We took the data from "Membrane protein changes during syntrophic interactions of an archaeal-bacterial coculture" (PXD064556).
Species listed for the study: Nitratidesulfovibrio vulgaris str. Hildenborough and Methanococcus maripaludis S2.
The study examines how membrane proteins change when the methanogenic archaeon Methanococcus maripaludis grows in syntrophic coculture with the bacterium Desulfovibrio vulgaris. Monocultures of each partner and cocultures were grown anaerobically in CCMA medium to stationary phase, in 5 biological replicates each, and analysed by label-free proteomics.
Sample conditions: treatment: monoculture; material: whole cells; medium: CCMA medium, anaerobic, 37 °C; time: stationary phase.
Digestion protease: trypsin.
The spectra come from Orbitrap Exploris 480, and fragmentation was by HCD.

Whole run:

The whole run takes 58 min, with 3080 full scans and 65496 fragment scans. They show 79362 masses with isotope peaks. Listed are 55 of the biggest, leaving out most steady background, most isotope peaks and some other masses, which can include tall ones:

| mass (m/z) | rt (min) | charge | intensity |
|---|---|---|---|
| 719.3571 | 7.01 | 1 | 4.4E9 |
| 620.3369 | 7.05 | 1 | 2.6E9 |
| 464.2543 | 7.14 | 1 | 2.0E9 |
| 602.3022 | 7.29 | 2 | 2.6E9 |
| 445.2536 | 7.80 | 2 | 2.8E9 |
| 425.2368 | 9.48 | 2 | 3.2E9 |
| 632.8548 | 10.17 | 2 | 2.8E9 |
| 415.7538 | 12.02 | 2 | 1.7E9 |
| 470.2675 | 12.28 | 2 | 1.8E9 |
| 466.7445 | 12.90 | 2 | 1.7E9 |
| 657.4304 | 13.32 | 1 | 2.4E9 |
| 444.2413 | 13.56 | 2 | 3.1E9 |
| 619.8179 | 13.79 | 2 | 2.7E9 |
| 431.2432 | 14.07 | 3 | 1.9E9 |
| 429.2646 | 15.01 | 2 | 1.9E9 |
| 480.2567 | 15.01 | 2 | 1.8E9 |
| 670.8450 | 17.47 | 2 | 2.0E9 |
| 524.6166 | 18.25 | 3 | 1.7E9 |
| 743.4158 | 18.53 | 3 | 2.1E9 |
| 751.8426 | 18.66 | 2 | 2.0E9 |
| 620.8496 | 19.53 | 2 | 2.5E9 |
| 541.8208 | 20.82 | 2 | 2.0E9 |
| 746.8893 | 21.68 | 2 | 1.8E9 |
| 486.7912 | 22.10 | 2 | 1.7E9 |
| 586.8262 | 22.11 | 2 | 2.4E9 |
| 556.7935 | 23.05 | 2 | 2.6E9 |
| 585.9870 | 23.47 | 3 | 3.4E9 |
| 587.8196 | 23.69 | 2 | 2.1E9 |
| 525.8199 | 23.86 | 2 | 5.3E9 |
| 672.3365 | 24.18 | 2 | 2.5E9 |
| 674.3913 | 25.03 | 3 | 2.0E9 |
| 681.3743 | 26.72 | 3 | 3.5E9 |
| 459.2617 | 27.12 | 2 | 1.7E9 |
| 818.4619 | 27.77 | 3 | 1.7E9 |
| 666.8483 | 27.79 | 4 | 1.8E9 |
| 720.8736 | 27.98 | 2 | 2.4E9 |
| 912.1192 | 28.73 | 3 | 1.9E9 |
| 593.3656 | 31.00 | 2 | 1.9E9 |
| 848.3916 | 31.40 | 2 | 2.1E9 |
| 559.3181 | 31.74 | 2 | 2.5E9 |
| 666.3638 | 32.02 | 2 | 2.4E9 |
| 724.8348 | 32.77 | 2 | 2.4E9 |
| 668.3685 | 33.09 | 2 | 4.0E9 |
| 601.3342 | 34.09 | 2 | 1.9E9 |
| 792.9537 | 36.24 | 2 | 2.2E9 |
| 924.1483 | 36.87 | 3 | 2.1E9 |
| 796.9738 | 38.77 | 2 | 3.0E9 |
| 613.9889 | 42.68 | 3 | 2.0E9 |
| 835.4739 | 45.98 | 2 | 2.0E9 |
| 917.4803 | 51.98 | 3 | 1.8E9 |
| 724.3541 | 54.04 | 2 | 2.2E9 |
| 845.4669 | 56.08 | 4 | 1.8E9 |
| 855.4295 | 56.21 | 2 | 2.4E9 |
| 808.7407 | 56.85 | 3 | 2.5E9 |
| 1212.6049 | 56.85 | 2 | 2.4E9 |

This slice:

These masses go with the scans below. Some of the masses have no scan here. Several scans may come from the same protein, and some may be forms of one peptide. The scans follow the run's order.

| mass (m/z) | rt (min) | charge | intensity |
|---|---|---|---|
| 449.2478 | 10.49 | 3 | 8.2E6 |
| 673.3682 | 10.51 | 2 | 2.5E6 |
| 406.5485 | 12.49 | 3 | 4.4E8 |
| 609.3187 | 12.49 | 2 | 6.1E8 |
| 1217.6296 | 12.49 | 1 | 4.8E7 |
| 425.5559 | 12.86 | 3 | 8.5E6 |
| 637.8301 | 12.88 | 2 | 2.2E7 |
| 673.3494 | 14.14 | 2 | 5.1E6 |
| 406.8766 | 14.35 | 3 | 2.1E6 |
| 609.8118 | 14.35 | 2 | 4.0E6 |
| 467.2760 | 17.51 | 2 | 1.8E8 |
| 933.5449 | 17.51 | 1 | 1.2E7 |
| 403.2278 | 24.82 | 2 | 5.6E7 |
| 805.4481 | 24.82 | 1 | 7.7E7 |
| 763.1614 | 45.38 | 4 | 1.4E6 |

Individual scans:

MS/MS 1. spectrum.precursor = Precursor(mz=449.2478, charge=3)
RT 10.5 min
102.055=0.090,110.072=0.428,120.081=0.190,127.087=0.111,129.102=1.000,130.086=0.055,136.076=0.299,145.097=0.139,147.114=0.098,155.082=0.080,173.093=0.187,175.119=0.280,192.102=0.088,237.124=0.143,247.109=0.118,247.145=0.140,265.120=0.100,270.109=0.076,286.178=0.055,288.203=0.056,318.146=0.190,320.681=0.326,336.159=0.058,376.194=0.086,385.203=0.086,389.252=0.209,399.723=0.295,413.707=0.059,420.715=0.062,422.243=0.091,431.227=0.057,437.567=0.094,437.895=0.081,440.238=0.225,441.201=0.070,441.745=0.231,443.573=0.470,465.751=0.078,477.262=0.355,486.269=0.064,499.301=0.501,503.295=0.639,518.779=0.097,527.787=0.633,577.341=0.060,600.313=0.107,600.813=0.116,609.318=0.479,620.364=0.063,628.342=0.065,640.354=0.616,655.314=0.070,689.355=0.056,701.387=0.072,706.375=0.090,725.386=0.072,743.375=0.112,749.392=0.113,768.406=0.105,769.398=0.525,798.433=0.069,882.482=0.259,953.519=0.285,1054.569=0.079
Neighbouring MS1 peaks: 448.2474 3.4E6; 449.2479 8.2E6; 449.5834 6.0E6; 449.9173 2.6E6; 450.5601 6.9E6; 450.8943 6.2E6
Hits: {"KYTALEHNTIR": 0.99}
Source protein: Aspartate-semialdehyde dehydrogenase (asd, Q6LXG0)
Labelled peaks:
immonium E: 102.055
immonium H: 110.072
immonium Y: 136.076
internal-TA-CO: 145.097
internal-TA-H2O: 155.082
internal-TA: 173.093
y1: 175.119
internal-YT-CO: 237.124
internal-YT-H2O: 247.109
internal-YT: 265.120
internal-TAL: 286.178
y2: 288.203
internal-YTA-H2O: 318.146
y5 2+: 320.681
internal-YTA: 336.159
y6 2+: 385.203
y3: 389.252
b7-NH3 2+: 413.707
y7 2+: 441.745
p-NH3 3+: 443.573
y8 2+: 477.262
y4-NH3: 486.269
y4: 503.295
y9-H2O 2+: 518.779
y9 2+: 527.787
b5: 577.341
y10-H2O 2+: 600.313
y10-H2O 2+ isotope: 600.813
y10 2+: 609.318
y5: 640.354
b6-NH3: 689.355
b6: 706.375
y6: 769.398
y7: 882.482
y8: 953.519
y9: 1054.569

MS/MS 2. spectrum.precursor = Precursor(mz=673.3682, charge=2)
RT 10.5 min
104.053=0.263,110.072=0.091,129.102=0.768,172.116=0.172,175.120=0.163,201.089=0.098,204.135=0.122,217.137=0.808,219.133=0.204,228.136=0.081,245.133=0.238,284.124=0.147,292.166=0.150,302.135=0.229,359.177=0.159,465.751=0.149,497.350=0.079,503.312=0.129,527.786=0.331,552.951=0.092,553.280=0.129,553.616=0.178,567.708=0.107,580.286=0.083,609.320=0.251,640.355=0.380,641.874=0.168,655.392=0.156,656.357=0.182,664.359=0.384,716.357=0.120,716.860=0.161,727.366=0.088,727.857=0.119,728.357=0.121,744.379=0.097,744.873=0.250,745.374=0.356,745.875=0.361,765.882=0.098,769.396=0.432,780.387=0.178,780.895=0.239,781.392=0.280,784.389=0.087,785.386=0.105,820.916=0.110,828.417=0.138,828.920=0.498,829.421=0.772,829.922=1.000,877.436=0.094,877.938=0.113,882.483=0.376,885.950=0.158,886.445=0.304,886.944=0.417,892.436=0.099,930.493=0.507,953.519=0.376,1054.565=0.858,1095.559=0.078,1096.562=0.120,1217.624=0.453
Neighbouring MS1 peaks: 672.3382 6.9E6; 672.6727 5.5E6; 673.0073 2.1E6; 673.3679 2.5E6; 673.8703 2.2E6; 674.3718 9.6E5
The same neutral mass as scan 1, at another charge and at about the same time. The peaks in common include scan 1's y1, y5, y6, y7, y8, y9, y9 2+ and y10 2+.
Hits: {"KYTALEHNTIR": 0.99}
Source protein: Aspartate-semialdehyde dehydrogenase (asd, Q6LXG0)
Labelled peaks:
immonium H: 110.072
y1: 175.120
b2: 292.166
y9 2+: 527.786
y10 2+: 609.320
y5: 640.355
p-H2O 2+: 664.359
y6: 769.396
y7: 882.483
y8: 953.519
y9: 1054.565
y10: 1217.624

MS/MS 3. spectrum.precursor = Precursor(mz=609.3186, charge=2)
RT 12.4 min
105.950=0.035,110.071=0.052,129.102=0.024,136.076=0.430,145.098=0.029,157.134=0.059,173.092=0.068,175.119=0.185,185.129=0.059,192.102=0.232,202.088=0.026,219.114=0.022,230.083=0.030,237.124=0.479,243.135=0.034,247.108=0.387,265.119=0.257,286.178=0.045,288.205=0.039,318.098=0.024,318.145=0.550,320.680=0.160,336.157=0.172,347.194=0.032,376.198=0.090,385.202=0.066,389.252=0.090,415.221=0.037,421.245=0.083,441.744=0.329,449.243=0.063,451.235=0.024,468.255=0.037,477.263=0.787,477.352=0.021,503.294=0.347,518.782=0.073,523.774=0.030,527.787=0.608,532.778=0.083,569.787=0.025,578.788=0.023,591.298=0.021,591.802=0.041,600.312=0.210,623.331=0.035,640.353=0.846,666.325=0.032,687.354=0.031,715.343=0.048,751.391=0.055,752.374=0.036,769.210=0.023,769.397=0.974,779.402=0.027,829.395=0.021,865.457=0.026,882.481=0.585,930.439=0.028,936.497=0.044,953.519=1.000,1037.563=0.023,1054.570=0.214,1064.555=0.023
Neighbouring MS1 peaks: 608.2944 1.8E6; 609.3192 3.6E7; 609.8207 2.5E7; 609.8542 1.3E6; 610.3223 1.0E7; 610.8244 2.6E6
Against scan 1, the neutral mass is about 128.10 Da lighter. Shared peaks include that scan's y6, y6 2+, y7, y7 2+, y8, y8 2+, y9 and y9 2+. Shifted by that mass: scan 1's b5 to 449.243 (b4 here).
Hits: {"YTALEHNTIR": 0.99}
Source protein: Aspartate-semialdehyde dehydrogenase (asd, Q6LXG0)
Labelled peaks:
immonium H: 110.071
immonium Y: 136.076
internal-TA-CO: 145.098
internal-AL-CO: 157.134
internal-TA: 173.092
y1: 175.119
internal-AL: 185.129
a2: 237.124
internal-LE: 243.135
b2-H2O: 247.108
b2: 265.119
internal-TAL: 286.178
y2: 288.205
b3-H2O: 318.145
y5 2+: 320.680
b3: 336.157
y6-H2O 2+: 376.198
y6 2+: 385.202
y3: 389.252
internal-TALE: 415.221
a4: 421.245
y7 2+: 441.744
b4: 449.243
internal-ALEH: 451.235
y8-H2O 2+: 468.255
y8 2+: 477.263
y4: 503.294
y9-H2O 2+: 518.782
y9 2+: 527.787
p-H2O 2+: 600.312
y5-NH3: 623.331
y5: 640.353
b6: 715.343
y6-H2O: 751.391
y6-NH3: 752.374
y6: 769.397
y7-NH3: 865.457
y7: 882.481
b8: 930.439
y8-NH3: 936.497
y8: 953.519
y9: 1054.570

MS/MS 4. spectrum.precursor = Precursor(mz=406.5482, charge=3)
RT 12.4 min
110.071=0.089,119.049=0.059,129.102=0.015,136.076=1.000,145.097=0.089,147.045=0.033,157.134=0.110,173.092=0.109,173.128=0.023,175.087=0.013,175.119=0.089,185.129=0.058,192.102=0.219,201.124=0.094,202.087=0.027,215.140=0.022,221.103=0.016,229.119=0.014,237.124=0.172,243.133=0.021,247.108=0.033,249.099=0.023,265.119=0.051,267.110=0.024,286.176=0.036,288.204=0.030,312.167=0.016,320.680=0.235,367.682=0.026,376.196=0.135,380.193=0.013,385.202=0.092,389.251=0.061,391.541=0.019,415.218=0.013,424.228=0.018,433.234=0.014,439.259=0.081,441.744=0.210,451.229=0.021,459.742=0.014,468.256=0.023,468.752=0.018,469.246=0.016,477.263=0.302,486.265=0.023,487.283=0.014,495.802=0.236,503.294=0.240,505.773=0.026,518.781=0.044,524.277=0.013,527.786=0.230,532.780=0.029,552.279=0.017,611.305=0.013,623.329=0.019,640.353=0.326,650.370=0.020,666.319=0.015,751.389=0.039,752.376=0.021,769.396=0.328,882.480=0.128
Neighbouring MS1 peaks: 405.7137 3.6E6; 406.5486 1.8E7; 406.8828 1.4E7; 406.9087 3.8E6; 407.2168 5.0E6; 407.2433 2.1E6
Same neutral mass as scan 3, in a different charge state and at about the same time. Recurring here: scan 3's y5, y5 2+, y6, y6 2+, y7, y7 2+, y8 2+ and y9 2+.
Hits: {"YTALEHNTIR": 0.99}
Source protein: Aspartate-semialdehyde dehydrogenase (asd, Q6LXG0)
Labelled peaks:
immonium H: 110.071
immonium Y: 136.076
internal-TA-CO: 145.097
internal-AL-CO: 157.134
internal-TA: 173.092
y1: 175.119
internal-AL: 185.129
internal-TI: 215.140
a2: 237.124
internal-LE: 243.133
b2-H2O: 247.108
internal-EH-H2O: 249.099
b2: 265.119
internal-EH: 267.110
internal-TAL: 286.176
y2: 288.204
y5-NH3 2+: 312.167
y5 2+: 320.680
y6-H2O 2+: 376.196
internal-LEH: 380.193
y6 2+: 385.202
y3: 389.251
internal-TALE: 415.218
y7-NH3 2+: 433.234
y7 2+: 441.744
internal-ALEH: 451.229
y8-H2O 2+: 468.256
y8-NH3 2+: 468.752
y8 2+: 477.263
y4-NH3: 486.265
y4: 503.294
y9-H2O 2+: 518.781
y9 2+: 527.786
y5-NH3: 623.329
y5: 640.353
y6-H2O: 751.389
y6-NH3: 752.376
y6: 769.396
y7: 882.480

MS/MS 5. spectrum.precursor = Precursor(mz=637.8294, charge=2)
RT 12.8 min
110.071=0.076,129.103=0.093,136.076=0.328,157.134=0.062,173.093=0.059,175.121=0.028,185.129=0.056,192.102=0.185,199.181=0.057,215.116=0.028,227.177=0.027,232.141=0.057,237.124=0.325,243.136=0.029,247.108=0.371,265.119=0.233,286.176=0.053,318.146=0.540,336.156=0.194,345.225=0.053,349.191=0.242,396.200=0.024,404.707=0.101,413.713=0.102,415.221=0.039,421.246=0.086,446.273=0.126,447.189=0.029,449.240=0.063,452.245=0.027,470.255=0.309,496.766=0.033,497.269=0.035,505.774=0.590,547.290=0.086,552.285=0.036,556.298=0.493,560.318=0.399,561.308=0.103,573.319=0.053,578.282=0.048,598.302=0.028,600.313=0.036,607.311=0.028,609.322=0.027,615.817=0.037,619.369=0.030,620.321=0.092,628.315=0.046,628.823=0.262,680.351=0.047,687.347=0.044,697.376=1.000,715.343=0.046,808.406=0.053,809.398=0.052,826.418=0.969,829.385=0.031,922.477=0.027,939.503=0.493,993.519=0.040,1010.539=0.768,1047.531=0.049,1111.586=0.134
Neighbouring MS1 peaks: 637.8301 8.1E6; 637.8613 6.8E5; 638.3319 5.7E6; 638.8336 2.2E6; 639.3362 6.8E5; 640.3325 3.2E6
Against scan 4, this peptide measures about 57.02 Da heavier. The peaks in common include scan 4's b2. Moved by the same mass: scan 4's y1 to 232.141 (y2 here), y2 to 345.225 (y3 here), y3 to 446.273 (y4 here), y4 to 560.318 (y5 here), y5 to 697.376 (y6 here).
Hits: {"YTALEHNTIRG": 0.99}
Source protein: Aspartate-semialdehyde dehydrogenase (asd, Q6LXG0)
Labelled peaks:
immonium H: 110.071
immonium Y: 136.076
internal-AL-CO: 157.134
internal-TA: 173.093
internal-AL: 185.129
y2-NH3: 215.116
y2: 232.141
a2: 237.124
internal-LE: 243.136
b2-H2O: 247.108
b2: 265.119
internal-TAL: 286.176
b3-H2O: 318.146
b3: 336.156
y3: 345.225
y6 2+: 349.191
y7-H2O 2+: 404.707
y7 2+: 413.713
internal-TALE: 415.221
a4: 421.246
y4: 446.273
b4: 449.240
y8 2+: 470.255
y9-H2O 2+: 496.766
y9-H2O 2+ isotope: 497.269
y9 2+: 505.774
y10-H2O 2+: 547.290
y10 2+: 556.298
y5: 560.318
b5: 578.282
b10 2+: 600.313
p-H2O 2+: 628.823
y6-NH3: 680.351
a6: 687.347
y6: 697.376
b6: 715.343
y7-H2O: 808.406
y7-NH3: 809.398
y7: 826.418
b7: 829.385
y8-NH3: 922.477
y8: 939.503
y9-NH3: 993.519
y9: 1010.539
y10: 1111.586

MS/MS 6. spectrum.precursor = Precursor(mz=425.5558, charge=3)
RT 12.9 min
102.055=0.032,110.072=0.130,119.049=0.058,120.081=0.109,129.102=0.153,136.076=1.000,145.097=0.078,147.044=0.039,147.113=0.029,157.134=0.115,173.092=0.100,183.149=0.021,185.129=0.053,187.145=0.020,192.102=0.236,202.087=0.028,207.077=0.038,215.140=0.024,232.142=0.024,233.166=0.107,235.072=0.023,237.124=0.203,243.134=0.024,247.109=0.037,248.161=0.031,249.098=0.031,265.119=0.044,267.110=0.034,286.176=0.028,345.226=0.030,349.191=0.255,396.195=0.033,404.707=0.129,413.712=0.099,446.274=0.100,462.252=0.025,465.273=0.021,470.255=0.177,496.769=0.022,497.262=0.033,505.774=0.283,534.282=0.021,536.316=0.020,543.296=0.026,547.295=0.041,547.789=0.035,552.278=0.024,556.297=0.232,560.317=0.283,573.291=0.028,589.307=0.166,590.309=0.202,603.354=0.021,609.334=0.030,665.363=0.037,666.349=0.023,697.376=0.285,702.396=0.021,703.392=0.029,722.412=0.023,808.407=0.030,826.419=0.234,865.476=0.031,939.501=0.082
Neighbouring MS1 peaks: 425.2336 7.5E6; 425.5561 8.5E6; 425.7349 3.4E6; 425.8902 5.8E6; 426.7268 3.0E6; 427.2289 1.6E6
Same neutral mass as scan 5, in a different charge state and at about the same time. Recurring here: that scan's y6, y6 2+, y7, y7 2+, y8, y8 2+, y9 2+ and y10 2+.
Hits: {"YTALEHNTIRG": 0.99}
Source protein: Aspartate-semialdehyde dehydrogenase (asd, Q6LXG0)
Labelled peaks:
immonium E: 102.055
immonium H: 110.072
immonium Y: 136.076
internal-TA-CO: 145.097
internal-AL-CO: 157.134
internal-TA: 173.092
internal-AL: 185.129
internal-TI-CO: 187.145
internal-TI: 215.140
y2: 232.142
a2: 237.124
internal-LE: 243.134
b2-H2O: 247.109
internal-EH-H2O: 249.098
b2: 265.119
internal-EH: 267.110
internal-TAL: 286.176
y3: 345.226
y6 2+: 349.191
y7-H2O 2+: 404.707
y7 2+: 413.712
y4: 446.274
y8 2+: 470.255
y9-H2O 2+: 496.769
y9-NH3 2+: 497.262
y9 2+: 505.774
y5-NH3: 543.296
y10-H2O 2+: 547.295
y10-NH3 2+: 547.789
y10 2+: 556.297
y5: 560.317
y6: 697.376
y7-H2O: 808.407
y7: 826.419
y8: 939.501

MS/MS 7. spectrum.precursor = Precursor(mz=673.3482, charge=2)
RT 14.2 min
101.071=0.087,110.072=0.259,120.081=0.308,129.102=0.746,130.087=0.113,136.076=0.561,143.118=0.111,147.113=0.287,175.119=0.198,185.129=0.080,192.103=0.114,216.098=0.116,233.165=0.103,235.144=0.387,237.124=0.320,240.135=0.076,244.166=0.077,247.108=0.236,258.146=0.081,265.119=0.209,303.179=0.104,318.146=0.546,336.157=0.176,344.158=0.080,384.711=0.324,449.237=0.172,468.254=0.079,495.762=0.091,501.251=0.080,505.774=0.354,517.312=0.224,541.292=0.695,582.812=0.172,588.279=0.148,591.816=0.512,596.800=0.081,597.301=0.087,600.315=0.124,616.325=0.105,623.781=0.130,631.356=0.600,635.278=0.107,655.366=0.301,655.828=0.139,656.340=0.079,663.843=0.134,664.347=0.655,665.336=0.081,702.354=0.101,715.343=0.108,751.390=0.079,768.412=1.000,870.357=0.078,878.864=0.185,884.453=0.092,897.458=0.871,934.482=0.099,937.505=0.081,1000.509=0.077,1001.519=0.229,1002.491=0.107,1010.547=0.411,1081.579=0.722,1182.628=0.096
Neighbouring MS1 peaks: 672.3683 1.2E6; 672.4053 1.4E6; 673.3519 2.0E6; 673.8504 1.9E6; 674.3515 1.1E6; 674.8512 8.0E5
Compared with scan 6, the neutral mass is about 71.04 Da heavier. Recurring here: scan 6's b2. Shifted by that mass, divided by the ion's charge: scan 6's y2 to 303.179 (y3 here), y4 to 517.312 (y5 here), y5 to 631.356 (y6 here), y6 to 768.412 (y7 here), y6 2+ to 384.711 (y7 2+ here).
Hits: {"YTALEHNTIRGA": 0.99}
Source protein: Aspartate-semialdehyde dehydrogenase (asd, Q6LXG0)
Labelled peaks:
immonium H: 110.072
immonium Y: 136.076
internal-AL: 185.129
internal-NT: 216.098
a2: 237.124
b2-H2O: 247.108
b2: 265.119
y3: 303.179
b3-H2O: 318.146
b3: 336.157
y7 2+: 384.711
b4: 449.237
y9 2+: 505.774
y5: 517.312
y10 2+: 541.292
y11-H2O 2+: 582.812
y11 2+: 591.816
b10 2+: 600.315
y6: 631.356
p-H2O 2+: 664.347
b6: 715.343
y7-NH3: 751.390
y7: 768.412
y8: 897.458
y9: 1010.547
y10: 1081.579
y11: 1182.628

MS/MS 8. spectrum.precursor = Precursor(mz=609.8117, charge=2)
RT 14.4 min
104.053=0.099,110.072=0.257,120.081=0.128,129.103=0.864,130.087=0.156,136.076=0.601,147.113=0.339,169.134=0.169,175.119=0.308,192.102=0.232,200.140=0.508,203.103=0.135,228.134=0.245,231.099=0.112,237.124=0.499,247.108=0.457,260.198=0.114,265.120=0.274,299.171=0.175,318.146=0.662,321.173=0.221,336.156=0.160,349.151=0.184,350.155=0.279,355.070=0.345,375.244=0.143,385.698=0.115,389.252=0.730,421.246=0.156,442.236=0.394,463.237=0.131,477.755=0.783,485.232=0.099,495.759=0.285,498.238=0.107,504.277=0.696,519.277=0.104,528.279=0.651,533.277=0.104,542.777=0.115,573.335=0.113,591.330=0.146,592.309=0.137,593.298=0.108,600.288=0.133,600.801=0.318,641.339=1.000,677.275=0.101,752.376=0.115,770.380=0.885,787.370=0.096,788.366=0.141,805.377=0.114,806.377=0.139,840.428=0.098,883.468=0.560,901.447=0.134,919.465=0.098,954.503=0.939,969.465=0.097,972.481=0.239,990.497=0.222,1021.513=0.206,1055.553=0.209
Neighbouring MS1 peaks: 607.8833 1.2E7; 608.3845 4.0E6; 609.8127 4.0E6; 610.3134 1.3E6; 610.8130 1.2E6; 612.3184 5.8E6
Compared with scan 4, the neutral mass is about 0.99 Da heavier. The peaks in common include that scan's b2, y1 and y3. Shifted by that mass, divided by the ion's charge: that scan's y4 to 504.277, y5 to 641.339, y5 2+ to 321.173, y6 to 770.380, y6 2+ to 385.698.
Hits: {"YTALEHN[Deamidated]TIR": 0.99}
Source protein: Aspartate-semialdehyde dehydrogenase (asd, Q6LXG0)
Labelled peaks:
immonium H: 110.072
immonium Y: 136.076
y1: 175.119
a2: 237.124
b2-H2O: 247.108
b2: 265.120
b3-H2O: 318.146
y5 2+: 321.173
b3: 336.156
y6 2+: 385.698
y3: 389.252
y7 2+: 442.236
y8 2+: 477.755
y4: 504.277
y9-H2O 2+: 519.277
y9 2+: 528.279
p-H2O 2+: 600.801
y5: 641.339
y6-H2O: 752.376
y6: 770.380
y7: 883.468
y8: 954.503
y9: 1055.553

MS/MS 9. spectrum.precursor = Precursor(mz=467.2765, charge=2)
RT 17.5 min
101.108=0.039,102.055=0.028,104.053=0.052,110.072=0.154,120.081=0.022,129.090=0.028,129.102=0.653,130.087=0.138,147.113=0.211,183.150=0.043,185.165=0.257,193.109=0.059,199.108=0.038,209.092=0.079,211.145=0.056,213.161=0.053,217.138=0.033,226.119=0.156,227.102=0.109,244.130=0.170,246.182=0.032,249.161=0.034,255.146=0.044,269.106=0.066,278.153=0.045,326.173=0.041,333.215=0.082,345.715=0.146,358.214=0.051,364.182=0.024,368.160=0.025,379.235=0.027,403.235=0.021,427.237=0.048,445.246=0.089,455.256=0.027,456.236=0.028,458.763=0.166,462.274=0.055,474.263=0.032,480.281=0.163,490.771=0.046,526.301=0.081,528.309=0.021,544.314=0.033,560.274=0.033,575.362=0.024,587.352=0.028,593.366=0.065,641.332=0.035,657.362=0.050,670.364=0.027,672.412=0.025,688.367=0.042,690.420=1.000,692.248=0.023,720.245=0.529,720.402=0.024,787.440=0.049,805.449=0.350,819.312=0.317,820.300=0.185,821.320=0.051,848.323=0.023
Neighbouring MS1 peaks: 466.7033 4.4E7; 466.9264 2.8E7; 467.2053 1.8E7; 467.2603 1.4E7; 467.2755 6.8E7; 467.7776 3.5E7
Hits: {"KDPIFSVK": 0.99}
Source protein: Aspartate-semialdehyde dehydrogenase (asd, Q6LXG0)
Labelled peaks:
a1: 101.108
immonium F: 120.081
y1-H2O: 129.102
y1-NH3: 130.087
y1: 147.113
internal-PI-CO: 183.150
internal-PI: 211.145
b2-H2O: 226.119
b2-NH3: 227.102
b2: 244.130
y2: 246.182
internal-DPI: 326.173
y3: 333.215
y6 2+: 345.715
internal-PIF: 358.214
internal-PIFS: 445.246
p-NH3 2+: 458.763
y4-H2O: 462.274
y4: 480.281
internal-PIFSV: 544.314
y5-H2O: 575.362
y5: 593.366
b6-H2O: 670.364
y6-H2O: 672.412
b6: 688.367
y6: 690.420
b7: 787.440
y7: 805.449

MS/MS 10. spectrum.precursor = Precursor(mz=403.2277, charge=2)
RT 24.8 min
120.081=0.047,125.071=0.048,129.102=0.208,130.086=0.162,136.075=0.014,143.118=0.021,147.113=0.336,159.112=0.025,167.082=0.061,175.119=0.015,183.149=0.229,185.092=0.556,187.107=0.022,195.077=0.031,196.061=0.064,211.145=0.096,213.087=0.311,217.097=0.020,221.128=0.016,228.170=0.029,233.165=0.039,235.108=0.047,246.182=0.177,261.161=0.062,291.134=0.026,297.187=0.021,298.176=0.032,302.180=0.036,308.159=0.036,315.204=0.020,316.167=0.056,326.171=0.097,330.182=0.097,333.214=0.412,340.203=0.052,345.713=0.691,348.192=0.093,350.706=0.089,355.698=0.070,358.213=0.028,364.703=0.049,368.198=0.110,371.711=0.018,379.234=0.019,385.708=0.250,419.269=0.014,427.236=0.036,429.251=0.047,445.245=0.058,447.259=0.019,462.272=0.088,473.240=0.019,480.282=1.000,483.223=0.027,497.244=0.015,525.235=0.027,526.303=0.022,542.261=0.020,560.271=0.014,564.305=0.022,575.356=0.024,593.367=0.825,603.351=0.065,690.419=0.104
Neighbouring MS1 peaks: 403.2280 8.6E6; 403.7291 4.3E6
Relative to scan 9, the neutral mass is about 128.10 Da lighter. Shared peaks include scan 9's y1, y2, y3, y4, y5, y6 and y6 2+. Moved by the same mass: scan 9's b6 to 560.271 (b5 here).
Hits: {"DPIFSVK": 0.99}
Source protein: Aspartate-semialdehyde dehydrogenase (asd, Q6LXG0)
Labelled peaks:
immonium F: 120.081
y1-H2O: 129.102
y1-NH3: 130.086
y1: 147.113
internal-SV-CO: 159.112
internal-PI-CO: 183.149
a2: 185.092
internal-SV: 187.107
b2-H2O: 195.077
internal-PI: 211.145
b2: 213.087
internal-FS-H2O: 217.097
y2-H2O: 228.170
internal-IF-CO: 233.165
internal-FS: 235.108
y2: 246.182
internal-IF: 261.161
y5 2+: 297.187
a3: 298.176
b3-H2O: 308.159
y3-H2O: 315.204
b3: 326.171
internal-IFS-H2O: 330.182
y3: 333.214
y6 2+: 345.713
internal-IFS: 348.192
internal-PIF: 358.213
a4: 445.245
internal-IFSV: 447.259
y4-H2O: 462.272
b4: 473.240
y4: 480.282
b5-H2O: 542.261
b5: 560.271
y5-H2O: 575.356
y5: 593.367
y6: 690.419

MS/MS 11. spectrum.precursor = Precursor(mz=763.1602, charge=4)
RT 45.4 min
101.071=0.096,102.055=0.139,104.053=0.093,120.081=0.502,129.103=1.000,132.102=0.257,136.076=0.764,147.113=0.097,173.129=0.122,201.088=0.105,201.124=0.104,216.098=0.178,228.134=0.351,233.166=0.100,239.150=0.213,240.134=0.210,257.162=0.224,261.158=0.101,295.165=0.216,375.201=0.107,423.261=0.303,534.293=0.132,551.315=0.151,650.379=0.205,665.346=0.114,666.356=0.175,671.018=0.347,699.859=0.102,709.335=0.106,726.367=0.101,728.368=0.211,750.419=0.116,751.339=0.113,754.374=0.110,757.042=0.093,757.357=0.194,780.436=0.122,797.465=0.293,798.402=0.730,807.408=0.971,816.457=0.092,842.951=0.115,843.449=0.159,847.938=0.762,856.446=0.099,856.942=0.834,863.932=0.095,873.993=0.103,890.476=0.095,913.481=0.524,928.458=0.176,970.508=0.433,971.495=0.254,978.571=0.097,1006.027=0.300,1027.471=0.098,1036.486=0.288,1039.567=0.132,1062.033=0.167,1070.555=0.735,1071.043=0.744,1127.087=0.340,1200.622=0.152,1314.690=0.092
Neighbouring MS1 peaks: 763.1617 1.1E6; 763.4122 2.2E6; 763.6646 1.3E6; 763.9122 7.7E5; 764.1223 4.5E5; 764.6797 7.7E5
Hits: {"YTALEHNTIRGAAGASVLNAELFVQKYL": 0.99}
Source protein: Aspartate-semialdehyde dehydrogenase (asd, Q6LXG0)
Labelled peaks:
immonium Q: 101.071
immonium E: 102.055
immonium F: 120.081
y1: 132.102
immonium Y: 136.076
internal-AE: 201.088
internal-NT: 216.098
internal-LN: 228.134
internal-LF-CO: 233.166
internal-QK: 257.162
internal-LF: 261.158
y2: 295.165
internal-FVQ: 375.201
y3: 423.261
y4-NH3: 534.293
y4: 551.315
y5: 650.379
b20 3+: 671.018
b13 2+: 699.859
b14 2+: 728.368
y6-NH3: 780.436
y6: 797.465
b16-H2O 2+: 798.402
b16 2+: 807.408
b17-H2O 2+: 847.938
b17 2+: 856.942
b18 2+: 913.481
b19 2+: 970.508
b20 2+: 1006.027
y8: 1039.567
b21-NH3 2+: 1062.033
b21 2+: 1070.555
b22 2+: 1127.087
b23 2+: 1200.622

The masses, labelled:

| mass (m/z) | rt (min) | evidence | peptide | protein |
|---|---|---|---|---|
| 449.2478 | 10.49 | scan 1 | KYTALEHNTIR | asd |
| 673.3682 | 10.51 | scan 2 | KYTALEHNTIR | asd |
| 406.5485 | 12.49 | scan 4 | YTALEHNTIR | asd |
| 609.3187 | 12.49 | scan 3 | YTALEHNTIR | asd |
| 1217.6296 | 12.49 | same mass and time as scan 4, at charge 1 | YTALEHNTIR | asd |
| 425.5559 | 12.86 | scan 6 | YTALEHNTIRG | asd |
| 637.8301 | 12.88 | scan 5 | YTALEHNTIRG | asd |
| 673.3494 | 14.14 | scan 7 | YTALEHNTIRGA | asd |
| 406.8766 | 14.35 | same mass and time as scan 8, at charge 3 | YTALEHN[Deamidated]TIR | asd |
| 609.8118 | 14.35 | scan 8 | YTALEHN[Deamidated]TIR | asd |
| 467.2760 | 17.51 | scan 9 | KDPIFSVK | asd |
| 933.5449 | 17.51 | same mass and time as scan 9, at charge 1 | KDPIFSVK | asd |
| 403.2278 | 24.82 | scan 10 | DPIFSVK | asd |
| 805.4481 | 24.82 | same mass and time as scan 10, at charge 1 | DPIFSVK | asd |
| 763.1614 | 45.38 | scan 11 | YTALEHNTIRGAAGASVLNAELFVQKYL | asd |

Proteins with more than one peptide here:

- Scans 1, 2, 3, 4, 5, 6, 7, 8, 9, 10 and 11: 7 peptides of Aspartate-semialdehyde dehydrogenase (asd, Q6LXG0). These scans cover residues 313-348 of its 348 residues.